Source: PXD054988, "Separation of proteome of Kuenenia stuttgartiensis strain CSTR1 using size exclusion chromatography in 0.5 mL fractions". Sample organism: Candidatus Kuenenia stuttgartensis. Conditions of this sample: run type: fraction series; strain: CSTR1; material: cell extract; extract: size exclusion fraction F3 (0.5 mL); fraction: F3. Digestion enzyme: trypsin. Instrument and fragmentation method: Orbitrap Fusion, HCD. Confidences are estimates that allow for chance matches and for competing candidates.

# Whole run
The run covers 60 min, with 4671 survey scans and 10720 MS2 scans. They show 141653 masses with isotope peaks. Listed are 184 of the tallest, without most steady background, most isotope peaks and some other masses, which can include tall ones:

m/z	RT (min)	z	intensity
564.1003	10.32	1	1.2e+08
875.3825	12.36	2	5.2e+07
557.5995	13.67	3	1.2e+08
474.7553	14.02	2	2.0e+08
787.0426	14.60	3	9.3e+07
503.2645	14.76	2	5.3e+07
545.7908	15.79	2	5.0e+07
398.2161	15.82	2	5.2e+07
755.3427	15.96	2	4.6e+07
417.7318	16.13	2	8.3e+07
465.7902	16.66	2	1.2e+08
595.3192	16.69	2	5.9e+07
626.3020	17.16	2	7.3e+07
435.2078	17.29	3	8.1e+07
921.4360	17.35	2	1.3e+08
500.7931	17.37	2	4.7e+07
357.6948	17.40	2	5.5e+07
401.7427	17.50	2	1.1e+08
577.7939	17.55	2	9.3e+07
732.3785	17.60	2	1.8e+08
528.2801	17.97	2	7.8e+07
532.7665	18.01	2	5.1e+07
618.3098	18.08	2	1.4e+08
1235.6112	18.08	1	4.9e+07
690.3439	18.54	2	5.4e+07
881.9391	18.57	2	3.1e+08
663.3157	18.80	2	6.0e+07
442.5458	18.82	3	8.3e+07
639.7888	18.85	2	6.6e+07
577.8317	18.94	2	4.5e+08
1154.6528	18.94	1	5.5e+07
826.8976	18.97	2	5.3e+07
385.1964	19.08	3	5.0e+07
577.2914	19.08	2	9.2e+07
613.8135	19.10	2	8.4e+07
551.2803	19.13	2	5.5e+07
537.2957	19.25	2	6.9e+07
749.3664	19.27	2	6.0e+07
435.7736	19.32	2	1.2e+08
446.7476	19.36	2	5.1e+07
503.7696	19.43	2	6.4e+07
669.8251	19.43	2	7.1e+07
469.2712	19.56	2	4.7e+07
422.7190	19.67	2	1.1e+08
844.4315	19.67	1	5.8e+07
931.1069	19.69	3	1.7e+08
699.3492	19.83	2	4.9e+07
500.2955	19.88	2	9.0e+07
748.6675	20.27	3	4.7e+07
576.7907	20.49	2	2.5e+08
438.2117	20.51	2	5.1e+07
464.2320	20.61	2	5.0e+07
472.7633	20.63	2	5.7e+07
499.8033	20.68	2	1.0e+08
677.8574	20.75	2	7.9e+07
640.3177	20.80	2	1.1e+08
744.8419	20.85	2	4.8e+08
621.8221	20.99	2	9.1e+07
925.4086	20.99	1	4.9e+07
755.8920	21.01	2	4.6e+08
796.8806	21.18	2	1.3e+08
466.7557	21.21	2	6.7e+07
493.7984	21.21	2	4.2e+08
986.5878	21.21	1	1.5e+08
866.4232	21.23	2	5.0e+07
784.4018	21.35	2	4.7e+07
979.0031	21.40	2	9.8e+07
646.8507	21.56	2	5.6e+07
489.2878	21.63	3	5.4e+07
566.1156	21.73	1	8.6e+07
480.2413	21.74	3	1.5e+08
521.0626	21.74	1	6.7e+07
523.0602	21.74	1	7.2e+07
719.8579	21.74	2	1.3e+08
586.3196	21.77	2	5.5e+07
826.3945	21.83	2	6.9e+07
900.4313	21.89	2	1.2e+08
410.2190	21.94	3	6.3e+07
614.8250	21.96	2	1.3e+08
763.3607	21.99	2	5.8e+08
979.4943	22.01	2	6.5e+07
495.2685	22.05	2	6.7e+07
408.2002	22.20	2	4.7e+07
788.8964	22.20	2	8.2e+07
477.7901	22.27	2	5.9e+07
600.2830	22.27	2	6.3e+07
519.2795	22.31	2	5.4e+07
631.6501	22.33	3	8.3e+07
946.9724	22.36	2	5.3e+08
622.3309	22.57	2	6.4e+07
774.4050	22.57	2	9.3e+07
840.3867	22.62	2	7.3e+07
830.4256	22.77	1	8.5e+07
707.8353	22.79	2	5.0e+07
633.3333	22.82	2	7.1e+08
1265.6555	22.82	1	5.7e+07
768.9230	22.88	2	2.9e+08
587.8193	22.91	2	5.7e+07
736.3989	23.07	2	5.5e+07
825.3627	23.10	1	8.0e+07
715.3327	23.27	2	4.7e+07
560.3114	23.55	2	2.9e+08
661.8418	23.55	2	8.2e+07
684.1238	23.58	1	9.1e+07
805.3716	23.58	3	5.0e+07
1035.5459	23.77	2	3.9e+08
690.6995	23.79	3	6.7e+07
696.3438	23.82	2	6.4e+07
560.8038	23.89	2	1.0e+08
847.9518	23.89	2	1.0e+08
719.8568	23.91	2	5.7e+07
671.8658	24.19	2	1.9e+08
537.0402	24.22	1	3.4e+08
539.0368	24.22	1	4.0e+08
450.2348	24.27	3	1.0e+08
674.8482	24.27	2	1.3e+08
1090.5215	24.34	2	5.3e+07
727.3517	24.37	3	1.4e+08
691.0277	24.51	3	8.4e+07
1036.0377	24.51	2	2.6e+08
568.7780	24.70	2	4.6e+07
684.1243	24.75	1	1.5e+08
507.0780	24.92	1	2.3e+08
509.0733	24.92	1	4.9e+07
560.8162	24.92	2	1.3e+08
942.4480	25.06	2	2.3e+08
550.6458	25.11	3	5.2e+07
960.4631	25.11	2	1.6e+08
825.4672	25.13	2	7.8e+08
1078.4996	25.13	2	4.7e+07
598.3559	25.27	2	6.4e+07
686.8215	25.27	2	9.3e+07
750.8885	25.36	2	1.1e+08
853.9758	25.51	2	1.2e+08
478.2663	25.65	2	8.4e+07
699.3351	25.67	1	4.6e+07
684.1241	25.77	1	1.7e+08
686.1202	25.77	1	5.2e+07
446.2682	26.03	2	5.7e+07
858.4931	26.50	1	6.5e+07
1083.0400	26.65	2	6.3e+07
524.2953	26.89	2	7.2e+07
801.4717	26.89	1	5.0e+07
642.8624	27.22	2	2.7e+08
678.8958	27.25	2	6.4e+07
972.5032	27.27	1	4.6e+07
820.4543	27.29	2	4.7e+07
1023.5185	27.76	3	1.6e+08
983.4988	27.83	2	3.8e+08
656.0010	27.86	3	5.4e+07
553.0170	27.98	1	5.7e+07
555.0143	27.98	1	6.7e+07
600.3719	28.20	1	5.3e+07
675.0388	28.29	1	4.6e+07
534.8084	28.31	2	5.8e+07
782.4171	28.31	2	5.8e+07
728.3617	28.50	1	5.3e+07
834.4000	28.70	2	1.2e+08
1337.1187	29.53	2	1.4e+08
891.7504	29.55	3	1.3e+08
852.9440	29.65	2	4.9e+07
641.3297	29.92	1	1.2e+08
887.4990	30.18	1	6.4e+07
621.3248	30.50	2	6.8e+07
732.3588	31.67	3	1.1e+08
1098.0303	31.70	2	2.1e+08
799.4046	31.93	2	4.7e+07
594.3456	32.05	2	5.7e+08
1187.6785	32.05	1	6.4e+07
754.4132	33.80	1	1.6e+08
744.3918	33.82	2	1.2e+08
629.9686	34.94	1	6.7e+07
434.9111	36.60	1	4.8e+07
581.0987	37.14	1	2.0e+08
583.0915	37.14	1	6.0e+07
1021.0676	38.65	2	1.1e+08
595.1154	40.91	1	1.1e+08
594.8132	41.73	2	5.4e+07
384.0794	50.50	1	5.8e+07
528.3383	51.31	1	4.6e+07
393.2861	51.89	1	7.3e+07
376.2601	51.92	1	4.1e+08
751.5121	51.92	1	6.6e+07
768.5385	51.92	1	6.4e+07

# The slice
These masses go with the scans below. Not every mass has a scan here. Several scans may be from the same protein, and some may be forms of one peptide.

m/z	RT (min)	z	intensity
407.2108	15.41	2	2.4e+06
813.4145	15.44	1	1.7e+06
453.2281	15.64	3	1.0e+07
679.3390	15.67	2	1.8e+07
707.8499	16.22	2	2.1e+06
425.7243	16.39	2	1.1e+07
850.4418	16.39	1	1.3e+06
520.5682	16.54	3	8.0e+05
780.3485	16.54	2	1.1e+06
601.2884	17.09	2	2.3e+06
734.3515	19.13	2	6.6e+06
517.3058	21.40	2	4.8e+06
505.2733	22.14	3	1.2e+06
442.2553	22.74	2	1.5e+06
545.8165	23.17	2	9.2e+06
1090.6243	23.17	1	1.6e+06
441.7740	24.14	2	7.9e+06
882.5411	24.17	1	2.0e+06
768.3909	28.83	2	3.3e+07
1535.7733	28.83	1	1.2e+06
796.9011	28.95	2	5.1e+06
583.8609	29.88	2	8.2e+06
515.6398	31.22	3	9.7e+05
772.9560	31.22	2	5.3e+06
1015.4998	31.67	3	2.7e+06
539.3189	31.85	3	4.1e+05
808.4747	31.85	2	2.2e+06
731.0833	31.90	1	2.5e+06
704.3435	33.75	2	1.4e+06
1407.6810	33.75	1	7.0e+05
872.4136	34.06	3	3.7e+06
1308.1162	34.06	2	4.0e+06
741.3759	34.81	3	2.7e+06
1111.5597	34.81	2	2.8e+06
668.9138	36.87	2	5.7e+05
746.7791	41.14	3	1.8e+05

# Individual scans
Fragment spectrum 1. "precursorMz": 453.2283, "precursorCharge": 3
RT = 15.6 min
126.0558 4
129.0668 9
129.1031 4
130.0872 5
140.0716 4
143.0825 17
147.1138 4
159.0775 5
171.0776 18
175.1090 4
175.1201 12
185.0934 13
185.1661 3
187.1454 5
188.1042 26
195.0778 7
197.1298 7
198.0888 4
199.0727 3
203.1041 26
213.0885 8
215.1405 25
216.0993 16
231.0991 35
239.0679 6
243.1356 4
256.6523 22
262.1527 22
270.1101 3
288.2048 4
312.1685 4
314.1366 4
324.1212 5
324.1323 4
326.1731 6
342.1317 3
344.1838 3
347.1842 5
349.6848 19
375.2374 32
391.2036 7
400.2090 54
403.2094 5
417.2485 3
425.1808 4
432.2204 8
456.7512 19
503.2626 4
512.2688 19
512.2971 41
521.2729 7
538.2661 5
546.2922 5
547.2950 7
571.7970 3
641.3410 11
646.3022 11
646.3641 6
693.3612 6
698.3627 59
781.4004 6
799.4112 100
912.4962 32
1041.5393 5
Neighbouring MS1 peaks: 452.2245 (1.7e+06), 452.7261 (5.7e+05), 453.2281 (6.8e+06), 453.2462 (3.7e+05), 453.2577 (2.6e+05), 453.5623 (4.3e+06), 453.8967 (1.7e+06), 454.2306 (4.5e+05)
What each peak is:
* 175.1201 = y1
* 262.1527 = y2
* 375.2374 = y3
* 512.2971 = y4
* 256.6523 = y4++
* 641.3410 = y5
* 698.3627 = y6
* 349.6848 = y6++
* 799.4112 = y7
* 400.2090 = y7++
* 912.4962 = y8
* 456.7512 = y8++
* 1041.5393 = y9
* 521.2729 = y9++
* 571.7970 = y10++
* 216.0993 = b2
* 312.1685 = y5-H2O++
* 781.4004 = y7-H2O
* 391.2036 = y7-H2O++
* 512.2688 = y9-H2O++
* 198.0888 = b2-H2O
* 199.0727 = b2-NH3
* 188.1042 = a2
* 159.0775 = int. TG
* 175.1090 = int. TT-CO
* 185.0934 = int. TT-H2O
* 187.1454 = int. IT-CO
* 197.1298 = int. IT-H2O
* 203.1041 = int. TT
* 213.0885 = int. TE-H2O
* 215.1405 = int. IT
* 231.0991 = int. TE
* 243.1356 = int. EI
* 324.1323 = int. GEH
* 326.1731 = int. TEI-H2O
* 344.1838 = int. TEI
* 425.1808 = int. TGEH
Rank 1: NTTEITGEHLSR - confident, 99%

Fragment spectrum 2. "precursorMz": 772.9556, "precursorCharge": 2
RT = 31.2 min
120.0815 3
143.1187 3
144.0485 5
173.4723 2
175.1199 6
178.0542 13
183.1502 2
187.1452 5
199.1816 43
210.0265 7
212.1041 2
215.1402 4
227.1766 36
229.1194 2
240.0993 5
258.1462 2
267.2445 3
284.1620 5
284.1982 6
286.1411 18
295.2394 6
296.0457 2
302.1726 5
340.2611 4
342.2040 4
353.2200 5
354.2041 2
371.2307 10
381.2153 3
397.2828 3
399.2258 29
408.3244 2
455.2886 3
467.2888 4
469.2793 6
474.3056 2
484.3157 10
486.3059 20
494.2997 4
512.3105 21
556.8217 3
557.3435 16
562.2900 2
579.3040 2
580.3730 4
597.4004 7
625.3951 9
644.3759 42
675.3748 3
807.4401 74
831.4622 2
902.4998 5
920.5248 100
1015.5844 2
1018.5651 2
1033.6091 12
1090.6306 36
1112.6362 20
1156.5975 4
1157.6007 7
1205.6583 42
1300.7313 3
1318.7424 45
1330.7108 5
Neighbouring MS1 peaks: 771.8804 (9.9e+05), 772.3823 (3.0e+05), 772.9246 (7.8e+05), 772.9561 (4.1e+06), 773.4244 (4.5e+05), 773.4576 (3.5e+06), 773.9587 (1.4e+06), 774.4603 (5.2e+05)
What each peak is:
* 175.1199 = y1
* 486.3059 = y4
* 557.3435 = y5
* 644.3759 = y6
* 807.4401 = y7
* 920.5248 = y8
* 1033.6091 = y9
* 1090.6306 = y10
* 1205.6583 = y11
* 1318.7424 = y12
* 227.1766 = b2
* 340.2611 = b3
* 455.2886 = b4
* 512.3105 = b5
* 625.3951 = b6
* 469.2793 = y4-NH3
* 1300.7313 = y12-H2O
* 494.2997 = b5-H2O
* 199.1816 = a2
* 484.3157 = a5
* 597.4004 = a6
* 187.1452 = int. TI-CO
* 215.1402 = int. TI
* 229.1194 = int. LD
* 284.1982 = int. GIL
* 286.1411 = int. LDG
* 342.2040 = int. ILD
* 399.2258 = int. ILDG
Rank 1: IILDGILYSAPTIR - confident, 99%

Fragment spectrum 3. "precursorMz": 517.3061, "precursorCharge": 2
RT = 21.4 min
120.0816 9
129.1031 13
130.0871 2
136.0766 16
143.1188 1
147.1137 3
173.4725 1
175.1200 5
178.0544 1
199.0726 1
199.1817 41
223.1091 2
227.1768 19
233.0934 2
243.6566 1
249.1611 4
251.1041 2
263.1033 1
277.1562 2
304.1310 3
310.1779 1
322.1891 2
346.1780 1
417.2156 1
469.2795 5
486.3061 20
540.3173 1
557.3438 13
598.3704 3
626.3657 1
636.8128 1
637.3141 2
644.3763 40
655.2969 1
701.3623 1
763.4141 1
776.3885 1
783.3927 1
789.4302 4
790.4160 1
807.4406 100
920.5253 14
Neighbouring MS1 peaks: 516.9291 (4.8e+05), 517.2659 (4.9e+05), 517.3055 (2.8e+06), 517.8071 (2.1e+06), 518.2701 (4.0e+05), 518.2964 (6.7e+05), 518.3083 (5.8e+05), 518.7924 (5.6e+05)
Relative to scan 2, this peptide measures about 511.30 Da lighter. The peaks in common include that scan's b2, y1, y4, y5, y6, y7 and y8.
What each peak is:
* 175.1200 = y1
* 486.3061 = y4
* 243.6566 = y4++
* 557.3438 = y5
* 644.3763 = y6
* 807.4406 = y7
* 920.5253 = y8
* 227.1768 = b2
* 469.2795 = y4-NH3
* 540.3173 = y5-NH3
* 626.3657 = y6-H2O
* 789.4302 = y7-H2O
* 790.4160 = y7-NH3
* 199.1817 = a2
* 223.1091 = int. YS-CO
* 233.0934 = int. YS-H2O
* 249.1611 = int. LY-CO
* 251.1041 = int. YS
* 277.1562 = int. LY
* 136.0766 = imm(Y)
Rank 1: ILYSAPTIR - confident, 99%

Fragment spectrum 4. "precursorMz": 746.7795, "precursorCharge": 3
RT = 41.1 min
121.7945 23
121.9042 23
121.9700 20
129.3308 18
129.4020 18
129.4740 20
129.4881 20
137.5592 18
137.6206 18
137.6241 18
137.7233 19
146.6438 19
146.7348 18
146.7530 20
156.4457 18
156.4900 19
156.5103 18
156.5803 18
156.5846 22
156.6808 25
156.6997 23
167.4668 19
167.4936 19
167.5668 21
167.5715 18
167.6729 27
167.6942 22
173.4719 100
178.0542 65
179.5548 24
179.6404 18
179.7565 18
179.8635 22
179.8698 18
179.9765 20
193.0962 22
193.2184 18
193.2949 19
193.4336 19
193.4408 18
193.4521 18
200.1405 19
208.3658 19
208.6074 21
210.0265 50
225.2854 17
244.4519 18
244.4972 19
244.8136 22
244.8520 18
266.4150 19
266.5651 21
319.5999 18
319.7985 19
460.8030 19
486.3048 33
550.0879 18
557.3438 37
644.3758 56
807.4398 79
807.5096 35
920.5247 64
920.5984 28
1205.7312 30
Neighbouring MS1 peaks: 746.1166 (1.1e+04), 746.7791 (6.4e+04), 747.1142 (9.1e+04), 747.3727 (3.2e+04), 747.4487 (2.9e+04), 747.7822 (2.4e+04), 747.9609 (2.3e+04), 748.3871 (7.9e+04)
Compared with scan 2, this peptide measures about 693.42 Da heavier. Shared peaks include that scan's y4, y5, y6, y7 and y8. Moved by the same mass: scan 2's b2 to 920.5984 (b9 here), b5 to 1205.7312 (b12 here).
What each peak is:
* 486.3048 = y4
* 557.3438 = y5
* 644.3758 = y6
* 807.4398 = y7
* 920.5247 = y8
* 807.5096 = b8
* 920.5984 = b9
* 460.8030 = b9++
* 1205.7312 = b12
* 200.1405 = a2
Rank 1: NIGKPLAIILDGILYSAPTIR - probable, 90%

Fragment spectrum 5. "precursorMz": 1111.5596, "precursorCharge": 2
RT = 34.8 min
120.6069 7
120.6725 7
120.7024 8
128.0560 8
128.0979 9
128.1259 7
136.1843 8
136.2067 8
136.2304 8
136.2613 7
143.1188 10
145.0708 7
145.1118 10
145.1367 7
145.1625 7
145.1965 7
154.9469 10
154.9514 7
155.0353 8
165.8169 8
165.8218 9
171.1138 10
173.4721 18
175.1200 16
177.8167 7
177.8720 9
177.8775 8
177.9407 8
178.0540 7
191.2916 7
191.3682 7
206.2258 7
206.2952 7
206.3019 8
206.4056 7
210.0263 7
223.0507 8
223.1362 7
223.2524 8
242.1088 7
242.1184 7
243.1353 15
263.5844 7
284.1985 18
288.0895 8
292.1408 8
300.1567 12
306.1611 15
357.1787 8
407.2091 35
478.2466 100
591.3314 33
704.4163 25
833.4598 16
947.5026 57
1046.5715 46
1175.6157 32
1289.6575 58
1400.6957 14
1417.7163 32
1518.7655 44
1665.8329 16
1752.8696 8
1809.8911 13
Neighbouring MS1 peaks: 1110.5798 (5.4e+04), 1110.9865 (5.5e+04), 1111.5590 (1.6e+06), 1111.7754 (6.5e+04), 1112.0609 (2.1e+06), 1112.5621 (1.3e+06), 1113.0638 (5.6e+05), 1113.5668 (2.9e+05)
What each peak is:
* 175.1200 = y1
* 306.1611 = y2
* 407.2091 = y3
* 478.2466 = y4
* 591.3314 = y5
* 704.4163 = y6
* 833.4598 = y7
* 947.5026 = y8
* 1046.5715 = y9
* 1175.6157 = y10
* 1289.6575 = y11
* 1417.7163 = y12
* 1518.7655 = y13
* 1665.8329 = y14
* 1752.8696 = y15
* 1809.8911 = y16
* 171.1138 = b2
* 284.1985 = b3
* 1400.6957 = y12-NH3
* 143.1188 = a2
* 243.1353 = int. IE
* 300.1567 = int. IEG
* 357.1787 = int. NEL
Rank 1: GIIEGSFTQNEVNELIATMR - confident, 99%

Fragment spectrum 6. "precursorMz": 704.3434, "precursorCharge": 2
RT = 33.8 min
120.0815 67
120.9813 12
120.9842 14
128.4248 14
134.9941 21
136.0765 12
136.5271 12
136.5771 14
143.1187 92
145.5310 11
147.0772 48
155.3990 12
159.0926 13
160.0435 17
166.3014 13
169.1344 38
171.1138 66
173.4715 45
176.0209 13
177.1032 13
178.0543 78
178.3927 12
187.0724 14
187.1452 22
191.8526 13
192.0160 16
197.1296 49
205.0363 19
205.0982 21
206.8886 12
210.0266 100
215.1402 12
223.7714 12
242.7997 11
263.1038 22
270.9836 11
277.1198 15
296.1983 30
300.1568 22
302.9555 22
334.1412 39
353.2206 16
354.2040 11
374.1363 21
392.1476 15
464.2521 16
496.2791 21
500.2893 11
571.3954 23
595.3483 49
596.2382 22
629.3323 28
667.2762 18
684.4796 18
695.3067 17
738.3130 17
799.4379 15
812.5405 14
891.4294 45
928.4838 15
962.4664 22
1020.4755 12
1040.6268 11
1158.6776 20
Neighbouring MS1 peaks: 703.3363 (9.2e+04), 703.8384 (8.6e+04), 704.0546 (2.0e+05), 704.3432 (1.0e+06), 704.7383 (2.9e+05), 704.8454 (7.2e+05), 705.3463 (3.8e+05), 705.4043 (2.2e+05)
What each peak is:
* 147.0772 = y2
* 171.1138 = b2
* 300.1568 = b3
* 496.2791 = b5
* 595.3483 = b6
* 799.4379 = b8
* 928.4838 = b9
* 738.3130 = y7-H2O
* 143.1187 = a2
* 296.1983 = int. PVV
* 334.1412 = int. GFE
* 353.2206 = int. PVVG
* 374.1363 = int. EFD-H2O
* 392.1476 = int. EFD
* 500.2893 = int. PVVGF
* 629.3323 = int. PVVGFE
* 120.0815 = imm(F)
Rank 1: GIEPVVGFEFDAAG - confident, 99%

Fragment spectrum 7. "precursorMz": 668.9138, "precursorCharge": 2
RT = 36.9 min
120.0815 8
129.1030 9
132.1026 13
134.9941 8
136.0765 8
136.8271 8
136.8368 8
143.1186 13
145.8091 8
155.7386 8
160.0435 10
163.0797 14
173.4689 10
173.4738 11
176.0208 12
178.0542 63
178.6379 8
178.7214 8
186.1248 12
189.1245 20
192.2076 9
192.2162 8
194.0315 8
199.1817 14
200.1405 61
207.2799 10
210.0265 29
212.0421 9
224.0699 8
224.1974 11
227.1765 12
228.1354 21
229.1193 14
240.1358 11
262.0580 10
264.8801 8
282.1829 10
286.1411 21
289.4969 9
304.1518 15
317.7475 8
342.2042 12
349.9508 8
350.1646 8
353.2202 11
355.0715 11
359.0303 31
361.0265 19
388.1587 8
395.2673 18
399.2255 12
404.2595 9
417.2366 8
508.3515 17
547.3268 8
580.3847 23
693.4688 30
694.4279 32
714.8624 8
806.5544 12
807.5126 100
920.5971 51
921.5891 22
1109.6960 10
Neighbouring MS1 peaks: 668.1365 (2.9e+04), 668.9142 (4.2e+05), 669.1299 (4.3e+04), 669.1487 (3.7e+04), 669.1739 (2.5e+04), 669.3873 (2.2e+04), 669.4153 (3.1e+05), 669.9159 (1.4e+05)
What each peak is:
* 132.1026 = y1
* 189.1245 = y2
* 304.1518 = y3
* 417.2366 = y4
* 1109.6960 = y11
* 228.1354 = b2
* 694.4279 = b7
* 807.5126 = b8
* 404.2595 = b8++
* 920.5971 = b9
* 286.1411 = y3-H2O
* 399.2255 = y4-H2O
* 200.1405 = a2
* 282.1829 = int. PLA
* 342.2042 = int. ILD
* 395.2673 = int. PLAI
* 508.3515 = int. PLAII
Rank 1: NIGKPLAIILDGI - confident, 99%

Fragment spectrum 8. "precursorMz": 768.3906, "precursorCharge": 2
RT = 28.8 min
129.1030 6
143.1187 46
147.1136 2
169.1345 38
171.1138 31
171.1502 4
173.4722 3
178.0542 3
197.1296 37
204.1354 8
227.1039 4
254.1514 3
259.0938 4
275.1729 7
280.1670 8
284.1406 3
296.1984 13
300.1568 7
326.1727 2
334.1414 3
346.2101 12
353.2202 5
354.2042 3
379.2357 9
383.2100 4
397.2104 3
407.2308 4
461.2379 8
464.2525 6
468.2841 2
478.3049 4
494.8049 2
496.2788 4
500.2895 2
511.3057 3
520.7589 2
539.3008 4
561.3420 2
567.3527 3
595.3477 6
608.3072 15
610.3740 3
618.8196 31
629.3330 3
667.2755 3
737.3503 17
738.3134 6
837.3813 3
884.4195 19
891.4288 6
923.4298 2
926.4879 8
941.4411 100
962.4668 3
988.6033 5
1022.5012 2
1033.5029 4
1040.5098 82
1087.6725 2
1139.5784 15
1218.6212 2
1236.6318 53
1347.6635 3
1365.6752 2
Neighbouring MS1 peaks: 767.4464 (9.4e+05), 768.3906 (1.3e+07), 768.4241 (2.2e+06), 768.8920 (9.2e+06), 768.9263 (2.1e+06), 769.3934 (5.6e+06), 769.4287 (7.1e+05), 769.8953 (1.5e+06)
Compared with scan 6, the neutral mass is about 128.09 Da heavier. Recurring here: scan 6's b2, b3, b5 and b6. Moved by the same mass: that scan's y2 to 275.1729 (y3 here).
What each peak is:
* 147.1136 = y1
* 204.1354 = y2
* 275.1729 = y3
* 346.2101 = y4
* 461.2379 = y5
* 608.3072 = y6
* 737.3503 = y7
* 884.4195 = y8
* 941.4411 = y9
* 1040.5098 = y10
* 520.7589 = y10++
* 1139.5784 = y11
* 1236.6318 = y12
* 618.8196 = y12++
* 1365.6752 = y13
* 171.1138 = b2
* 300.1568 = b3
* 397.2104 = b4
* 496.2788 = b5
* 595.3477 = b6
* 129.1030 = y1-H2O
* 923.4298 = y9-H2O
* 1022.5012 = y10-H2O
* 1218.6212 = y12-H2O
* 1347.6635 = y13-H2O
* 143.1187 = a2
* 468.2841 = a5
* 567.3527 = a6
* 169.1345 = int. PV-CO
* 197.1296 = int. PV
* 227.1039 = int. EP
* 296.1984 = int. PVV
* 326.1727 = int. EPV
* 334.1414 = int. GFE
* 353.2202 = int. PVVG
* 500.2895 = int. PVVGF
* 629.3330 = int. PVVGFE
Rank 1: GIEPVVGFEFDAAGK - confident, 99%

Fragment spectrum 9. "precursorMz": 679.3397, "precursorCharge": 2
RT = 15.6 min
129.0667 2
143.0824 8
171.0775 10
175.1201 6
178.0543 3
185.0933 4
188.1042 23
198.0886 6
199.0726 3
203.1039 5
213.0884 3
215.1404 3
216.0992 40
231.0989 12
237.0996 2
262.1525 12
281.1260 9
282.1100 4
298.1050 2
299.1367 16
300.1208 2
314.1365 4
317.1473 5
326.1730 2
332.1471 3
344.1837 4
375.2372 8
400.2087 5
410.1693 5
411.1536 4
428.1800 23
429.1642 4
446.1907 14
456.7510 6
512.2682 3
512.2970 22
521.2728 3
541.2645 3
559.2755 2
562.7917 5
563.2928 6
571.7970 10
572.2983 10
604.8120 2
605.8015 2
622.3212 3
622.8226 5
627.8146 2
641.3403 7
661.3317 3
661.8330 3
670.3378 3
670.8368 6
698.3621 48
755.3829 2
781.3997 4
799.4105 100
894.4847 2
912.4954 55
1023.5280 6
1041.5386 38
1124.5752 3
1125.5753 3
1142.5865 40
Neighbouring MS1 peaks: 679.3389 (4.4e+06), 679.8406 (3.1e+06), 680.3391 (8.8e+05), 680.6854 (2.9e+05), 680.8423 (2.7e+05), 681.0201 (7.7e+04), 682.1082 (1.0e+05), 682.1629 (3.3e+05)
The same neutral mass as scan 1, in a different charge state and at about the same time. Shared peaks include scan 1's y6, y7, y7++, y8, y8++, y9, y9++ and y10++.
What each peak is:
* 175.1201 = y1
* 262.1525 = y2
* 375.2372 = y3
* 512.2970 = y4
* 641.3403 = y5
* 698.3621 = y6
* 799.4105 = y7
* 400.2087 = y7++
* 912.4954 = y8
* 456.7510 = y8++
* 1041.5386 = y9
* 521.2728 = y9++
* 1142.5865 = y10
* 571.7970 = y10++
* 622.3212 = y11++
* 216.0992 = b2
* 317.1473 = b3
* 446.1907 = b4
* 559.2755 = b5
* 781.3997 = y7-H2O
* 894.4847 = y8-H2O
* 1023.5280 = y9-H2O
* 512.2682 = y9-H2O++
* 1124.5752 = y10-H2O
* 562.7917 = y10-H2O++
* 198.0886 = b2-H2O
* 199.0726 = b2-NH3
* 299.1367 = b3-H2O
* 300.1208 = b3-NH3
* 428.1800 = b4-H2O
* 429.1642 = b4-NH3
* 541.2645 = b5-H2O
* 188.1042 = a2
* 670.3378 = p-H2O++
* 185.0933 = int. TT-H2O
* 203.1039 = int. TT
* 213.0884 = int. TE-H2O
* 215.1404 = int. IT
* 231.0989 = int. TE
* 314.1365 = int. TTE-H2O
* 326.1730 = int. TEI-H2O
* 332.1471 = int. TTE
* 344.1837 = int. TEI
* 563.2928 = y10-H2O++ M+1
* 572.2983 = y10++ M+1
* 622.8226 = y11++ M+1
* 1125.5753 = y10-H2O M+1
Rank 1: NTTEITGEHLSR - confident, 99%

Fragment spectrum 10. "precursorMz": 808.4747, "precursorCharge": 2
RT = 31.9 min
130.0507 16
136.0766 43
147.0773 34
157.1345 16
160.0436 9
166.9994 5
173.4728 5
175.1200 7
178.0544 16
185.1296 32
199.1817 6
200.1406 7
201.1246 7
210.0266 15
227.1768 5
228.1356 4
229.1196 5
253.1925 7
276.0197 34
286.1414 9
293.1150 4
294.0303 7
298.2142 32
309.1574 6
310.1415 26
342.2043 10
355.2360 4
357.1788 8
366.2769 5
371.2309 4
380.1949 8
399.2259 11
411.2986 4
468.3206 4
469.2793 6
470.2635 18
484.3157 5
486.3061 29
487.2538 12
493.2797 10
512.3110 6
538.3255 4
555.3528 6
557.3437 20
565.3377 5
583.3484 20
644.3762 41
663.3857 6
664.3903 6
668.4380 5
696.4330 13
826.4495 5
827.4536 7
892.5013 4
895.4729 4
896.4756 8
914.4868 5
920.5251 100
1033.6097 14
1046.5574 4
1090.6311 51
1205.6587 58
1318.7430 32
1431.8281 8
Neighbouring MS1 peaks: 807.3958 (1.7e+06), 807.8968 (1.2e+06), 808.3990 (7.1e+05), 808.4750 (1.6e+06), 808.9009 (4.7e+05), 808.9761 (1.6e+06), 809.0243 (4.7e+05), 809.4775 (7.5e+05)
Compared with scan 2, the neutral mass is about 71.04 Da heavier. The peaks in common include that scan's y4, y5, y6, y8, y9, y10, y11 and y12. Moved by the same mass: scan 2's b2 to 298.2142 (b3 here), b3 to 411.2986 (b4 here), b5 to 583.3484 (b6 here), b6 to 696.4330 (b7 here).
What each peak is:
* 175.1200 = y1
* 486.3061 = y4
* 557.3437 = y5
* 644.3762 = y6
* 920.5251 = y8
* 1033.6097 = y9
* 1090.6311 = y10
* 1205.6587 = y11
* 1318.7430 = y12
* 1431.8281 = y13
* 185.1296 = b2
* 298.2142 = b3
* 411.2986 = b4
* 583.3484 = b6
* 696.4330 = b7
* 469.2793 = y4-NH3
* 565.3377 = b6-H2O
* 157.1345 = a2
* 555.3528 = a6
* 668.4380 = a7
* 199.1817 = int. II-CO
* 201.1246 = int. LD-CO
* 227.1768 = int. II
* 229.1196 = int. LD
* 286.1414 = int. LDG
* 342.2043 = int. ILD
* 357.1788 = int. SAPT
* 399.2259 = int. ILDG
* 136.0766 = imm(Y)
Rank 1: AIILDGILYSAPTIR - confident, 99%

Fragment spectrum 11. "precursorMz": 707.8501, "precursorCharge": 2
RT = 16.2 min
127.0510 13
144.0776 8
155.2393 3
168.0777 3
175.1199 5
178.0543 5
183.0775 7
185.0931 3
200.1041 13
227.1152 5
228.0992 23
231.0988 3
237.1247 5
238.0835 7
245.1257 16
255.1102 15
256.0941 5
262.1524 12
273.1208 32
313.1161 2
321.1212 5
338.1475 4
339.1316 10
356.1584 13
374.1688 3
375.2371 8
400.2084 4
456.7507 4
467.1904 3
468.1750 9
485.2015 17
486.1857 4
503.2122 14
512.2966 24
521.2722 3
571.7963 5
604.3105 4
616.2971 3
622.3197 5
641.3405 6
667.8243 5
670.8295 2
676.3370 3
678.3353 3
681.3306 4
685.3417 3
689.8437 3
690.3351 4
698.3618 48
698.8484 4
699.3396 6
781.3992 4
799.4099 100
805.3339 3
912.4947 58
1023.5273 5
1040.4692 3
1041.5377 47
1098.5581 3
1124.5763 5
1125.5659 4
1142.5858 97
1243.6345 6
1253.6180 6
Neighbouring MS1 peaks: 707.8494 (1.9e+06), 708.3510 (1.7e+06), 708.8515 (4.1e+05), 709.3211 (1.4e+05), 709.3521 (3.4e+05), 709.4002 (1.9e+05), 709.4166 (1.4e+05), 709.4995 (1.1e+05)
Against scan 9, the neutral mass is about 57.02 Da heavier. The peaks in common include that scan's y7++, y8, y8++, y9, y9++, y10, y10++ and y11++. Moved by the same mass: that scan's b2 to 273.1208, b3 to 374.1688, b4 to 503.2122, b5 to 616.2971.
What each peak is:
* 175.1199 = y1
* 262.1524 = y2
* 375.2371 = y3
* 512.2966 = y4
* 641.3405 = y5
* 698.3618 = y6
* 799.4099 = y7
* 400.2084 = y7++
* 912.4947 = y8
* 456.7507 = y8++
* 1041.5377 = y9
* 521.2722 = y9++
* 1142.5858 = y10
* 571.7963 = y10++
* 1243.6345 = y11
* 622.3197 = y11++
* 273.1208 = b2
* 374.1688 = b3
* 503.2122 = b4
* 616.2971 = b5
* 1040.4692 = b9
* 681.3306 = y6-NH3
* 781.3992 = y7-H2O
* 1023.5273 = y9-H2O
* 1124.5763 = y10-H2O
* 1125.5659 = y10-NH3
* 255.1102 = b2-H2O
* 256.0941 = b2-NH3
* 356.1584 = b3-H2O
* 485.2015 = b4-H2O
* 486.1857 = b4-NH3
* 144.0776 = a1
* 245.1257 = a2
* 698.8484 = p-H2O++
* 699.3396 = p-NH3++
* 231.0988 = int. TE
Rank 1: [Carbamidomethyl]-NTTEITGEHLSR - probable, 85%; or none of these - unlikely, 15%

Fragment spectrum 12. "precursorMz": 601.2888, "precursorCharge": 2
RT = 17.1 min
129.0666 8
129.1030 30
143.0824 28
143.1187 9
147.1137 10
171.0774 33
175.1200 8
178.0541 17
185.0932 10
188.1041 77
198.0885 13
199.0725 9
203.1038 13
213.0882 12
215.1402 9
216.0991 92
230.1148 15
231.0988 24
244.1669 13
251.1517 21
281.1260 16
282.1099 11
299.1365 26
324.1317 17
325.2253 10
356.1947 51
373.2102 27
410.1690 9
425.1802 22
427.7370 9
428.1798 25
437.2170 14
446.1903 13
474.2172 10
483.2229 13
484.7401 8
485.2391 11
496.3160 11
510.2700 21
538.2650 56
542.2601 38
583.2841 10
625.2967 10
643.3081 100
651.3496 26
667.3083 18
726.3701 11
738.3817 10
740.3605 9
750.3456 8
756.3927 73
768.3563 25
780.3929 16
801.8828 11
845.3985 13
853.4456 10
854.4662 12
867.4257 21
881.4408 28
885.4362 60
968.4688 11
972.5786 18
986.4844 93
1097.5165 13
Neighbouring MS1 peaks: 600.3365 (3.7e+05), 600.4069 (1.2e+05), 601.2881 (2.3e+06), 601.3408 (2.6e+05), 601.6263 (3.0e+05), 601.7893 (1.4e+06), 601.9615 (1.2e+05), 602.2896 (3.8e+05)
Compared with scan 1, the neutral mass is about 156.10 Da lighter. Recurring here: that scan's b2. Shifted by that mass: that scan's y4 to 356.1947 (y3 here), y5 to 485.2391 (y4 here), y6 to 542.2601 (y5 here), y7 to 643.3081 (y6 here), y8 to 756.3927 (y7 here).
What each peak is:
* 356.1947 = y3
* 485.2391 = y4
* 542.2601 = y5
* 643.3081 = y6
* 756.3927 = y7
* 885.4362 = y8
* 986.4844 = y9
* 216.0991 = b2
* 446.1903 = b4
* 625.2967 = y6-H2O
* 738.3817 = y7-H2O
* 867.4257 = y8-H2O
* 968.4688 = y9-H2O
* 484.7401 = y9-H2O++
* 198.0885 = b2-H2O
* 199.0725 = b2-NH3
* 299.1365 = b3-H2O
* 428.1798 = b4-H2O
* 483.2229 = b9-H2O++
* 188.1041 = a2
* 185.0932 = int. TT-H2O
* 203.1038 = int. TT
* 213.0882 = int. TE-H2O
* 215.1402 = int. IT
* 231.0988 = int. TE
* 251.1517 = int. HL
* 324.1317 = int. GEH
* 425.1802 = int. TGEH
* 437.2170 = int. GEHL
Rank 1: NTTEITGEHLS - confident, 99%

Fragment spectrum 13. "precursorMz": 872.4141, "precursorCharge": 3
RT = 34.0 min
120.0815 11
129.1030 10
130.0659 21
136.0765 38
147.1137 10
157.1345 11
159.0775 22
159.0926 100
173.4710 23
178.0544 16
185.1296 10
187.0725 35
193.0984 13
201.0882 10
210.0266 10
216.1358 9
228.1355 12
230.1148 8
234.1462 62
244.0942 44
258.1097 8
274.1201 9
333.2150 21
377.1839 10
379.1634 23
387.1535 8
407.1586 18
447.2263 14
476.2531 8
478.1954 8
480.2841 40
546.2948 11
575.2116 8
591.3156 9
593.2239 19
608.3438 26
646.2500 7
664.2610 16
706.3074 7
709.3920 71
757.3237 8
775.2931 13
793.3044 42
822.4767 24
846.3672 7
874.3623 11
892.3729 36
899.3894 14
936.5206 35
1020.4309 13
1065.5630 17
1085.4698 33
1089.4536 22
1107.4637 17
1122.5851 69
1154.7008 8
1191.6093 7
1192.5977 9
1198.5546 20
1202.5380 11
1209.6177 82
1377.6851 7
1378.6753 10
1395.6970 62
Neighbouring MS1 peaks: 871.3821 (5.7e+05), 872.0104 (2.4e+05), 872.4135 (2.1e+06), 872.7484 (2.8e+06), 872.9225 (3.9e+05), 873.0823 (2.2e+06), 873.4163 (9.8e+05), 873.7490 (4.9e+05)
What each peak is:
* 147.1137 = y1
* 234.1462 = y2
* 333.2150 = y3
* 480.2841 = y4
* 608.3438 = y5
* 709.3920 = y6
* 822.4767 = y7
* 936.5206 = y8
* 1065.5630 = y9
* 1122.5851 = y10
* 1209.6177 = y11
* 1395.6970 = y12
* 187.0725 = b2
* 244.0942 = b3
* 407.1586 = b4
* 593.2239 = b6
* 664.2610 = b7
* 793.3044 = b8
* 892.3729 = b9
* 1020.4309 = b10
* 1107.4637 = b11
* 129.1030 = y1-H2O
* 216.1358 = y2-H2O
* 591.3156 = y5-NH3
* 1191.6093 = y11-H2O
* 1192.5977 = y11-NH3
* 1377.6851 = y12-H2O
* 1378.6753 = y12-NH3
* 575.2116 = b6-H2O
* 646.2500 = b7-H2O
* 775.2931 = b8-H2O
* 874.3623 = b9-H2O
* 1089.4536 = b11-H2O
* 1202.5380 = b12-H2O
* 159.0775 = a2
* 379.1634 = a4
* 201.0882 = int. EA
* 228.1355 = int. VQ
* 230.1148 = int. TQ
* 258.1097 = int. GEA
* 274.1201 = int. WS
* 377.1839 = int. TQF
* 387.1535 = int. GEAE
* 476.2531 = int. TQFV
* 120.0815 = imm(F)
* 136.0765 = imm(Y)
* 159.0926 = imm(W)
Rank 1: DAGYGEAEVQSIWSGENLTQFVSK - confident, 99%

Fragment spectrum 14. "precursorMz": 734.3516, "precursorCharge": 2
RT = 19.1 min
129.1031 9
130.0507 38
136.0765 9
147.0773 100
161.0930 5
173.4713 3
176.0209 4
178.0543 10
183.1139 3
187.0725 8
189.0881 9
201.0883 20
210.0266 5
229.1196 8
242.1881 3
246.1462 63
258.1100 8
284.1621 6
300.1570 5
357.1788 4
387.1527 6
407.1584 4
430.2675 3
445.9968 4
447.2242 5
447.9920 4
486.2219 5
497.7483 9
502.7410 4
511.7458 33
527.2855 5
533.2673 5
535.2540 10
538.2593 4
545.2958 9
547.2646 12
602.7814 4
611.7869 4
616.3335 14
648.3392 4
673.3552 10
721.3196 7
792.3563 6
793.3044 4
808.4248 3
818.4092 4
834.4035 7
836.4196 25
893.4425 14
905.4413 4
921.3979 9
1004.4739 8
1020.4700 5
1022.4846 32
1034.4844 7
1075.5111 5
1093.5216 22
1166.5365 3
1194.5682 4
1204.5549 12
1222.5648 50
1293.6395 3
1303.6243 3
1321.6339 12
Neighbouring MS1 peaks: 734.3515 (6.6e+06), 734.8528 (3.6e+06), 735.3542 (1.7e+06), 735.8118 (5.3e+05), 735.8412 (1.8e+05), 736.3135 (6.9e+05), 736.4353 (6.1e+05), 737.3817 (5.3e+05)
What each peak is:
* 147.0773 = y1
* 246.1462 = y2
* 1166.5365 = y11
* 189.0881 = b2
* 430.2675 = b4
* 545.2958 = b5
* 616.3335 = b6
* 673.3552 = b7
* 836.4196 = b8
* 893.4425 = b9
* 447.2242 = b9++
* 1022.4846 = b10
* 511.7458 = b10++
* 1093.5216 = b11
* 547.2646 = b11++
* 1222.5648 = b12
* 611.7869 = b12++
* 1321.6339 = b13
* 130.0507 = y1-NH3
* 229.1196 = y2-NH3
* 357.1788 = y3-H2O
* 284.1621 = b3-H2O
* 527.2855 = b5-H2O
* 818.4092 = b8-H2O
* 1004.4739 = b10-H2O
* 502.7410 = b10-H2O++
* 1075.5111 = b11-H2O
* 538.2593 = b11-H2O++
* 1204.5549 = b12-H2O
* 602.7814 = b12-H2O++
* 1303.6243 = b13-H2O
* 161.0930 = a2
* 808.4248 = a8
* 1194.5682 = a12
* 1293.6395 = a13
* 187.0725 = int. DA
* 201.0883 = int. EA
* 242.1881 = int. LK
* 258.1100 = int. GEA
* 300.1570 = int. AEV
* 387.1527 = int. GEAE
* 407.1584 = int. DAGY
* 136.0765 = imm(Y)
Rank 1: TSLKDAGYGEAEVQ - confident, 99%

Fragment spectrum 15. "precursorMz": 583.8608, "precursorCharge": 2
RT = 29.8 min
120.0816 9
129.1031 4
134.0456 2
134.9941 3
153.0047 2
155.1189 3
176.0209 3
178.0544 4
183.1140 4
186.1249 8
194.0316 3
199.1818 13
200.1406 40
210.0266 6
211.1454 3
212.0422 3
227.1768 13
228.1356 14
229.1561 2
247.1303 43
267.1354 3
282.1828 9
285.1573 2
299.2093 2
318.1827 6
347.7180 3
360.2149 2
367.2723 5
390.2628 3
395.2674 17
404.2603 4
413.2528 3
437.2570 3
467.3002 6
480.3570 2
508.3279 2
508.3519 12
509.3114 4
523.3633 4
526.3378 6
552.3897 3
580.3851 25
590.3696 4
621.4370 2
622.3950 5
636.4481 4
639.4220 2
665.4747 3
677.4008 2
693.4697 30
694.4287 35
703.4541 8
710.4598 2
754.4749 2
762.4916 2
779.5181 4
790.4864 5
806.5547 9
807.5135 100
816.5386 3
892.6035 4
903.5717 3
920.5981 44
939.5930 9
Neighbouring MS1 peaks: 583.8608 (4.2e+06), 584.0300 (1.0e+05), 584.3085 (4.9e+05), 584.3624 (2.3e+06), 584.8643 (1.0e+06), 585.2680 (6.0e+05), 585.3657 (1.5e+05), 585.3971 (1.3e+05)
Relative to scan 7, this peptide measures about 170.11 Da lighter. Shared peaks include scan 7's b2, b7, b8, b8++ and b9. Shifted by that mass: that scan's y3 to 134.0456 (y1 here), y4 to 247.1303 (y2 here), y11 to 939.5930 (y9 here).
What each peak is:
* 134.0456 = y1
* 247.1303 = y2
* 360.2149 = y3
* 754.4749 = y7
* 939.5930 = y9
* 228.1356 = b2
* 285.1573 = b3
* 413.2528 = b4
* 694.4287 = b7
* 347.7180 = b7++
* 807.5135 = b8
* 404.2603 = b8++
* 920.5981 = b9
* 677.4008 = b7-NH3
* 790.4864 = b8-NH3
* 903.5717 = b9-NH3
* 200.1406 = a2
* 779.5181 = a8
* 892.6035 = a9
* 186.1249 = int. GK
* 199.1818 = int. II-CO
* 211.1454 = int. PL
* 227.1768 = int. II
* 282.1828 = int. PLA
* 299.2093 = int. IGK
* 395.2674 = int. PLAI
* 508.3519 = int. PLAII
* 621.4370 = int. PLAIIL
Rank 1: NIGKPLAIILD - likely, 75%; or NIGKLPAIILD - unlikely, 25%
The order of two neighbouring residues is in doubt.

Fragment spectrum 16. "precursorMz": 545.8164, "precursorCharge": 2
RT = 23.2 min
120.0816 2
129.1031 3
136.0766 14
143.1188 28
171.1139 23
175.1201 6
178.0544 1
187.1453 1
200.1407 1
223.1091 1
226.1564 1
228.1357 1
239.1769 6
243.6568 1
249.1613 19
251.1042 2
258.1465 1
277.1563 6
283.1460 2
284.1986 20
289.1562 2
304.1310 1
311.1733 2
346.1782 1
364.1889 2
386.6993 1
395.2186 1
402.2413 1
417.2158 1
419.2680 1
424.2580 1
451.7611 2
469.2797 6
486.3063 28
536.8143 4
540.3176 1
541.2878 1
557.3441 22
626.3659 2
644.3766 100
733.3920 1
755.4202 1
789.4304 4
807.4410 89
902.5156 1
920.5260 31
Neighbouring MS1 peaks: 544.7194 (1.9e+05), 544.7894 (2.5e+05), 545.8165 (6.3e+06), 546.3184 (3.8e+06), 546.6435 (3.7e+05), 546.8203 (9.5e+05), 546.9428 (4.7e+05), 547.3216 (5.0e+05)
Relative to scan 3, the neutral mass is about 57.02 Da heavier. Shared peaks include scan 3's y1, y4, y5, y6, y7 and y8. Shifted by that mass: scan 3's b2 to 284.1986 (b3 here).
What each peak is:
* 175.1201 = y1
* 486.3063 = y4
* 557.3441 = y5
* 644.3766 = y6
* 807.4410 = y7
* 920.5260 = y8
* 171.1139 = b2
* 284.1986 = b3
* 469.2797 = y4-NH3
* 540.3176 = y5-NH3
* 626.3659 = y6-H2O
* 789.4304 = y7-H2O
* 395.2186 = y7-H2O++
* 902.5156 = y8-H2O
* 451.7611 = y8-H2O++
* 143.1188 = a2
* 536.8143 = p-H2O++
* 223.1091 = int. YS-CO
* 249.1613 = int. LY-CO
* 251.1042 = int. YS
* 277.1563 = int. LY
* 346.1782 = int. LYS-H2O
* 364.1889 = int. LYS
* 136.0766 = imm(Y)
Rank 1: GILYSAPTIR - confident, 99%

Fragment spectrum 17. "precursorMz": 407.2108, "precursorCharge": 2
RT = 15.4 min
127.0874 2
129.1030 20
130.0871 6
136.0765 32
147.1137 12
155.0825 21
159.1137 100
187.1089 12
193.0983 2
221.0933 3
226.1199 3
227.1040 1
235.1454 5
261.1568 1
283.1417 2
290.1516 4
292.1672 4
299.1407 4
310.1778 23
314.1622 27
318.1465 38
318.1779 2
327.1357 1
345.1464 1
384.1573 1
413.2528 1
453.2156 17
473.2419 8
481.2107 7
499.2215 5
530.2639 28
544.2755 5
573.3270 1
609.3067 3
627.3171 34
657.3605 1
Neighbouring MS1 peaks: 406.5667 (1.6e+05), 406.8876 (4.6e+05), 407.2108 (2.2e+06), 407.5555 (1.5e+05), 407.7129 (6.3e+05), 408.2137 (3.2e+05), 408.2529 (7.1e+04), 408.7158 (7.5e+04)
What each peak is:
* 147.1137 = y1
* 310.1778 = y2
* 473.2419 = y3
* 530.2639 = y4
* 627.3171 = y5
* 314.1622 = y5++
* 187.1089 = b2
* 129.1030 = y1-H2O
* 130.0871 = y1-NH3
* 292.1672 = y2-H2O
* 159.1137 = a2
* 127.0874 = int. PG-CO
* 155.0825 = int. PG
* 193.0983 = int. GY-CO
* 221.0933 = int. GY
* 299.1407 = int. YY-CO
* 318.1465 = int. PGY
* 327.1357 = int. YY
* 384.1573 = int. GYY
* 481.2107 = int. PGYY
* 136.0765 = imm(Y)
Rank 1: SVPGYYK - probable, 90%

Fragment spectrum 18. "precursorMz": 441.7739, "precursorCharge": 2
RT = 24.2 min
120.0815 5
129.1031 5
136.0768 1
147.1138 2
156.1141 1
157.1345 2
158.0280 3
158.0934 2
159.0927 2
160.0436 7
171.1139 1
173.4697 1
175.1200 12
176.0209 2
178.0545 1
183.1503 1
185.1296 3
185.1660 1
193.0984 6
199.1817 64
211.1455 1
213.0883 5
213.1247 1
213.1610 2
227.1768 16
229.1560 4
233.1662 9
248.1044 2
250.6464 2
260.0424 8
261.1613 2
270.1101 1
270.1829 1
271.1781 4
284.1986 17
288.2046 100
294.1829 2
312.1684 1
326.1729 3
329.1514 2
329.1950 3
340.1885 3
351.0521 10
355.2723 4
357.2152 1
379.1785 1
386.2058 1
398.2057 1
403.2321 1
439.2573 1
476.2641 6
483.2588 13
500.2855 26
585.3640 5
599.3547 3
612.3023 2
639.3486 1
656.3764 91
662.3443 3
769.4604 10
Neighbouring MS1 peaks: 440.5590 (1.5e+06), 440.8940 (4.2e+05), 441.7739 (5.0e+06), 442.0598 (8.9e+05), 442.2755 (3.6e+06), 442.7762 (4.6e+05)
What each peak is:
* 175.1200 = y1
* 288.2046 = y2
* 403.2321 = y3
* 500.2855 = y4
* 250.6464 = y4++
* 599.3547 = y5
* 656.3764 = y6
* 769.4604 = y7
* 227.1768 = b2
* 284.1986 = b3
* 158.0934 = y1-NH3
* 271.1781 = y2-NH3
* 386.2058 = y3-NH3
* 483.2588 = y4-NH3
* 639.3486 = y6-NH3
* 199.1817 = a2
* 171.1139 = int. IG
* 213.0883 = int. PD
* 270.1829 = int. IGV
* 326.1729 = int. PDI
Rank 1: LIGVPDIR - confident, 99%

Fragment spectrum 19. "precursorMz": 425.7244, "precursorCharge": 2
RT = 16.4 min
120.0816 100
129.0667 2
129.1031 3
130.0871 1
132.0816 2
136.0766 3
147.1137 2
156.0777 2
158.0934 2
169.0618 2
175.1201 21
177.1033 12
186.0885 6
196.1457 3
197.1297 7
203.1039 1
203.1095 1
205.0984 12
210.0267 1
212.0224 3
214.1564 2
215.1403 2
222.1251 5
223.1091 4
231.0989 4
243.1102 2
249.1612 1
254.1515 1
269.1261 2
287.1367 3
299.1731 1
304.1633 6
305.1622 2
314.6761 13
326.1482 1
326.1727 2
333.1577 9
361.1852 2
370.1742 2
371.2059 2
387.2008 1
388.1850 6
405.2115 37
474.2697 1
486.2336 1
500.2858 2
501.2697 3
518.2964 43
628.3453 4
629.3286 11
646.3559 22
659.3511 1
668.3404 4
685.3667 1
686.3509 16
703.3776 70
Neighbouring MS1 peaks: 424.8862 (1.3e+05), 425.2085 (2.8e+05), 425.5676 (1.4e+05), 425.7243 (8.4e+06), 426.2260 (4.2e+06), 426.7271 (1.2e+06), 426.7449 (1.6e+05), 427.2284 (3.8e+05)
What each peak is:
* 175.1201 = y1
* 304.1633 = y2
* 405.2115 = y3
* 518.2964 = y4
* 646.3559 = y5
* 703.3776 = y6
* 205.0984 = b2
* 333.1577 = b3
* 158.0934 = y1-NH3
* 287.1367 = y2-NH3
* 387.2008 = y3-H2O
* 388.1850 = y3-NH3
* 500.2858 = y4-H2O
* 501.2697 = y4-NH3
* 628.3453 = y5-H2O
* 629.3286 = y5-NH3
* 314.6761 = y5-H2O++
* 685.3667 = y6-H2O
* 686.3509 = y6-NH3
* 177.1033 = a2
* 305.1622 = a3
* 186.0885 = int. GQ
* 197.1297 = int. IT-H2O
* 203.1039 = int. TE-CO
* 215.1403 = int. IT
* 231.0989 = int. TE
* 299.1731 = int. GQI
* 120.0816 = imm(F)
Rank 1: FGQITER - confident, 99%

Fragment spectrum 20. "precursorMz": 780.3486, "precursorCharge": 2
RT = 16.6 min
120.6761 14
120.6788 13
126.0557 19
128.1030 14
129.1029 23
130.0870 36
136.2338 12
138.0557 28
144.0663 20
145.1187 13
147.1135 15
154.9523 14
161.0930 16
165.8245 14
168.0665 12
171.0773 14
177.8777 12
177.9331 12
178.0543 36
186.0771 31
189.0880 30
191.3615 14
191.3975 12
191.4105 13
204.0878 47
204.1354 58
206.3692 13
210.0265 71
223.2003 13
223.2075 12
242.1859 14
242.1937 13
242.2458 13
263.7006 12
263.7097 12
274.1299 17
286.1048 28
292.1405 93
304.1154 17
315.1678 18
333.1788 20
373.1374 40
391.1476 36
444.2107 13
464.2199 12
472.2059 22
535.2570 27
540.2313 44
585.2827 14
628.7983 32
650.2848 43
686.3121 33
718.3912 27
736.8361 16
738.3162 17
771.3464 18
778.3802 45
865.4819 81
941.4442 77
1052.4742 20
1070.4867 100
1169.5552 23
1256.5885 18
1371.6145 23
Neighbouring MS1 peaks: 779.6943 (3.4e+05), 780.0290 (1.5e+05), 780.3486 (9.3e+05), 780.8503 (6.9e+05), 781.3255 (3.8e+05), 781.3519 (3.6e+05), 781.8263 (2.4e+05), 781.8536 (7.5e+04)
What each peak is:
* 147.1135 = y1
* 204.1354 = y2
* 333.1788 = y3
* 464.2199 = y4
* 535.2570 = y5
* 650.2848 = y6
* 778.3802 = y7
* 941.4442 = y8
* 1070.4867 = y9
* 1169.5552 = y10
* 585.2827 = y10++
* 1256.5885 = y11
* 628.7983 = y11++
* 1371.6145 = y12
* 686.3121 = y12++
* 736.8361 = y13++
* 189.0880 = b2
* 304.1154 = b3
* 391.1476 = b4
* 129.1029 = y1-H2O
* 130.0870 = y1-NH3
* 315.1678 = y3-H2O
* 1052.4742 = y9-H2O
* 171.0773 = b2-H2O
* 286.1048 = b3-H2O
* 373.1374 = b4-H2O
* 472.2059 = b5-H2O
* 540.2313 = b10-NH3++
* 161.0930 = a2
* 771.3464 = p-H2O++
Rank 1: STDSVEYKDAMEGK - confident, 99%

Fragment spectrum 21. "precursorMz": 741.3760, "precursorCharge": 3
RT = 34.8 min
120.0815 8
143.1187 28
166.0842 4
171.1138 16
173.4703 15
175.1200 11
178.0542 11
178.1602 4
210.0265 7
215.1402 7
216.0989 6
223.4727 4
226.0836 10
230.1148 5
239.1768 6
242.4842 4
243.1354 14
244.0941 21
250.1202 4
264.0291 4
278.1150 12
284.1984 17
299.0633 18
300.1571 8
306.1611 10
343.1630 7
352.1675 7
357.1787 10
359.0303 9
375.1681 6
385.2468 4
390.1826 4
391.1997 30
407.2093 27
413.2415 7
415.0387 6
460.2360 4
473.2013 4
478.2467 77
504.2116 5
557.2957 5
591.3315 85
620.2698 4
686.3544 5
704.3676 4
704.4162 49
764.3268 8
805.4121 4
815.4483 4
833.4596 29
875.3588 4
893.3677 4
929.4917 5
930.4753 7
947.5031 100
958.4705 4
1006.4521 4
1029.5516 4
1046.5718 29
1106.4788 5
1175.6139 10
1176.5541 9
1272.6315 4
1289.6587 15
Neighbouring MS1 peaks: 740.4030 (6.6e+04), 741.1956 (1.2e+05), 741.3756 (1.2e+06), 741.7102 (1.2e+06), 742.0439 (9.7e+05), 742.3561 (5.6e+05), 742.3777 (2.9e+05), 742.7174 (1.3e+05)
The same neutral mass as scan 5, at another charge and at about the same time. The peaks in common include scan 5's y4, y5, y6, y7, y8, y9, y10 and y11.
What each peak is:
* 175.1200 = y1
* 306.1611 = y2
* 407.2093 = y3
* 478.2467 = y4
* 591.3315 = y5
* 704.4162 = y6
* 833.4596 = y7
* 947.5031 = y8
* 1046.5718 = y9
* 1175.6139 = y10
* 1289.6587 = y11
* 171.1138 = b2
* 284.1984 = b3
* 413.2415 = b4
* 557.2957 = b6
* 704.3676 = b7
* 805.4121 = b8
* 1176.5541 = b11
* 390.1826 = y3-NH3
* 460.2360 = y4-H2O
* 815.4483 = y7-H2O
* 929.4917 = y8-H2O
* 930.4753 = y8-NH3
* 1029.5516 = y9-NH3
* 1272.6315 = y11-NH3
* 686.3544 = b7-H2O
* 143.1187 = a2
* 385.2468 = a4
* 215.1402 = int. IE-CO
* 216.0989 = int. NE-CO
* 226.0836 = int. NE-H2O
* 230.1148 = int. TQ
* 243.1354 = int. IE
* 244.0941 = int. NE
* 300.1571 = int. IEG
* 343.1630 = int. NEV
* 357.1787 = int. NEL
* 473.2013 = int. TQNE
* 120.0815 = imm(F)
Rank 1: GIIEGSFTQNEVNELIATMR - confident, 99%

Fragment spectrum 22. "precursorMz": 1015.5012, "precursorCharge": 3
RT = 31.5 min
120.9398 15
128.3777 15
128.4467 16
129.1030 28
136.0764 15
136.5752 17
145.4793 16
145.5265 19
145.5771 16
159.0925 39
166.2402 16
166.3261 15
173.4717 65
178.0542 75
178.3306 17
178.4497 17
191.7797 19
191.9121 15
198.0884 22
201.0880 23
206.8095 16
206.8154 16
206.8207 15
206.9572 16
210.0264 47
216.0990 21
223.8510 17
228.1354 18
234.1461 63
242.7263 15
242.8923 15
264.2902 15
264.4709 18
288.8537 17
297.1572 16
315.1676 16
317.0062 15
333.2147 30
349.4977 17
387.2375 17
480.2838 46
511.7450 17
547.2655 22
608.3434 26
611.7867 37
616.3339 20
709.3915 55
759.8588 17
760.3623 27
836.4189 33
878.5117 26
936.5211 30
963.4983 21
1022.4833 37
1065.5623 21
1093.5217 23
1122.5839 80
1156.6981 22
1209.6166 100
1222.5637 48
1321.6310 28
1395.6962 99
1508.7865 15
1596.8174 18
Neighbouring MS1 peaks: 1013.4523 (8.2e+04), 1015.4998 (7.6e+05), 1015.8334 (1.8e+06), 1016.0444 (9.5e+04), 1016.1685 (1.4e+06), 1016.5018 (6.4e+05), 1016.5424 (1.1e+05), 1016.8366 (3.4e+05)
Compared with scan 13, the neutral mass is about 429.26 Da heavier. Recurring here: scan 13's y4, y5, y6, y8, y9, y10, y11 and y12. Shifted by that mass: that scan's b2 to 616.3339 (b6 here), b4 to 836.4189 (b8 here), b6 to 1022.4833 (b10 here), b7 to 1093.5217 (b11 here), b8 to 1222.5637 (b12 here).
What each peak is:
* 234.1461 = y2
* 333.2147 = y3
* 480.2838 = y4
* 608.3434 = y5
* 709.3915 = y6
* 936.5211 = y8
* 1065.5623 = y9
* 1122.5839 = y10
* 1209.6166 = y11
* 1395.6962 = y12
* 1508.7865 = y13
* 616.3339 = b6
* 836.4189 = b8
* 1022.4833 = b10
* 511.7450 = b10++
* 1093.5217 = b11
* 547.2655 = b11++
* 1222.5637 = b12
* 611.7867 = b12++
* 1321.6310 = b13
* 129.1030 = y1-H2O
* 759.8588 = b15-H2O++
* 198.0884 = int. QS-H2O
* 201.0880 = int. EA
* 216.0990 = int. QS
* 228.1354 = int. VQ
* 315.1676 = int. KDA
* 136.0764 = imm(Y)
* 159.0925 = imm(W)
* 760.3623 = b15-H2O++ M+1
Rank 1: TSLKDAGYGEAEVQSIWSGENLTQFVSK - confident, 99%

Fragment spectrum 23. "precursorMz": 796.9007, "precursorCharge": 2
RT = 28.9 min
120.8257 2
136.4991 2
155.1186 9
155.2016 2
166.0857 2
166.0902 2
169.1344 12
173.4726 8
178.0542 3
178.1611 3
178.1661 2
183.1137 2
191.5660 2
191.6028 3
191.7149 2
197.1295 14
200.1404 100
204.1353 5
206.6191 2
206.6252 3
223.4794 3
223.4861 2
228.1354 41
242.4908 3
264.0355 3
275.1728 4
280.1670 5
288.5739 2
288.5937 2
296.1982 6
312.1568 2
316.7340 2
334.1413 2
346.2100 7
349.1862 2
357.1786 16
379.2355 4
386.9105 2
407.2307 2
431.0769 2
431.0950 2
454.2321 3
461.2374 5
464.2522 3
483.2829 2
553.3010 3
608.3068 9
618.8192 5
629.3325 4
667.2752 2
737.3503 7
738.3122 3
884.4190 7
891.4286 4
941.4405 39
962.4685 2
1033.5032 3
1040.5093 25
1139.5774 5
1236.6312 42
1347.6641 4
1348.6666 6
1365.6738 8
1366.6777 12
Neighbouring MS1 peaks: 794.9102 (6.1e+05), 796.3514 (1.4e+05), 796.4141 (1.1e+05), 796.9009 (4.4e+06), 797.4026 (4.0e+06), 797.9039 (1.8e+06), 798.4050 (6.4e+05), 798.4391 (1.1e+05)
Relative to scan 8, the neutral mass is about 57.02 Da heavier. The peaks in common include scan 8's y7, y8, y9, y10, y11, y12, y12++ and y13. Shifted by that mass: that scan's b2 to 228.1354, b3 to 357.1786, b4 to 454.2321, b5 to 553.3010.
What each peak is:
* 204.1353 = y2
* 275.1728 = y3
* 346.2100 = y4
* 461.2374 = y5
* 608.3068 = y6
* 737.3503 = y7
* 884.4190 = y8
* 941.4405 = y9
* 1040.5093 = y10
* 1139.5774 = y11
* 1236.6312 = y12
* 618.8192 = y12++
* 1365.6738 = y13
* 228.1354 = b2
* 357.1786 = b3
* 454.2321 = b4
* 553.3010 = b5
* 1347.6641 = y13-H2O
* 200.1404 = a2
* 169.1344 = int. PV-CO
* 197.1295 = int. PV
* 296.1982 = int. PVV
* 334.1413 = int. GFE
* 629.3325 = int. PVVGFE
* 1348.6666 = y13-H2O M+1
* 1366.6777 = y13 M+1
Rank 1: [Carbamidomethyl]-GIEPVVGFEFDAAGK - likely, 70%; or none of these - unlikely, 30%

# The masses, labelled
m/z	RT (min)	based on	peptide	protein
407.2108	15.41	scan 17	SVPGYYK	secF
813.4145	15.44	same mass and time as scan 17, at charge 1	SVPGYYK	secF
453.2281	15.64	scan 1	NTTEITGEHLSR	secF
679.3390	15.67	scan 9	NTTEITGEHLSR	secF
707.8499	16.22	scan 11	[Carbamidomethyl]-NTTEITGEHLSR	secF
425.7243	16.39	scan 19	FGQITER	secF
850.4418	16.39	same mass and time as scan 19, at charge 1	FGQITER	secF
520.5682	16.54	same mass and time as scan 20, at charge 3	STDSVEYKDAMEGK	secF
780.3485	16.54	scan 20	STDSVEYKDAMEGK	secF
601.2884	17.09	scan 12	NTTEITGEHLS	secF
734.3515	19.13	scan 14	TSLKDAGYGEAEVQ	secF
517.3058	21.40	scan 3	ILYSAPTIR	secF
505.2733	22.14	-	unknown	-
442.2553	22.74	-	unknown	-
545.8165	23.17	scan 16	GILYSAPTIR	secF
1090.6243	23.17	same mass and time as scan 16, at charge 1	GILYSAPTIR	secF
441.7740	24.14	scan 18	LIGVPDIR	secF
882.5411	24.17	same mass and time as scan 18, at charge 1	LIGVPDIR	secF
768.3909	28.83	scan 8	GIEPVVGFEFDAAGK	secF
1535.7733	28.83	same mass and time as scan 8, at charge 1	GIEPVVGFEFDAAGK	secF
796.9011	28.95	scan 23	[Carbamidomethyl]-GIEPVVGFEFDAAGK (uncertain)	secF, if the peptide is right
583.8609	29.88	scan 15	NIGKPLAIILD (uncertain)	secF, if the peptide is right
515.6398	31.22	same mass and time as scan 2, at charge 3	IILDGILYSAPTIR	secF
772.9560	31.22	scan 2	IILDGILYSAPTIR	secF
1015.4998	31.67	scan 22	TSLKDAGYGEAEVQSIWSGENLTQFVSK	secF
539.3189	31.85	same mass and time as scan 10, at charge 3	AIILDGILYSAPTIR	secF
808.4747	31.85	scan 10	AIILDGILYSAPTIR	secF
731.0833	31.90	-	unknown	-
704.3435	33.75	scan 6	GIEPVVGFEFDAAG	secF
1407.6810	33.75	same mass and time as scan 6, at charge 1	GIEPVVGFEFDAAG	secF
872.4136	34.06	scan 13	DAGYGEAEVQSIWSGENLTQFVSK	secF
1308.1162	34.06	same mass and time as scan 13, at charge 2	DAGYGEAEVQSIWSGENLTQFVSK	secF
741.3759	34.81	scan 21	GIIEGSFTQNEVNELIATMR	secF
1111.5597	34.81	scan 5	GIIEGSFTQNEVNELIATMR	secF
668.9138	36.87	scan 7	NIGKPLAIILDGI	secF
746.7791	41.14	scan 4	NIGKPLAIILDGILYSAPTIR	secF

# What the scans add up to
- Scans 1, 2, 3, 4, 5, 6, 7, 8, 9, 10, 11, 12, 13, 14, 16, 17, 18, 19, 20, 21 and 22: 18 peptides of Multifunctional fusion protein (secF, A0A6G7GKN5, Kuenenia stuttgartiensis). These scans cover residues 181-201, 222-233, 240-254, 257-284, 291-310, 502-509 and 565-592 of its 1158 residues. Scans 15 and 23 may belong here too.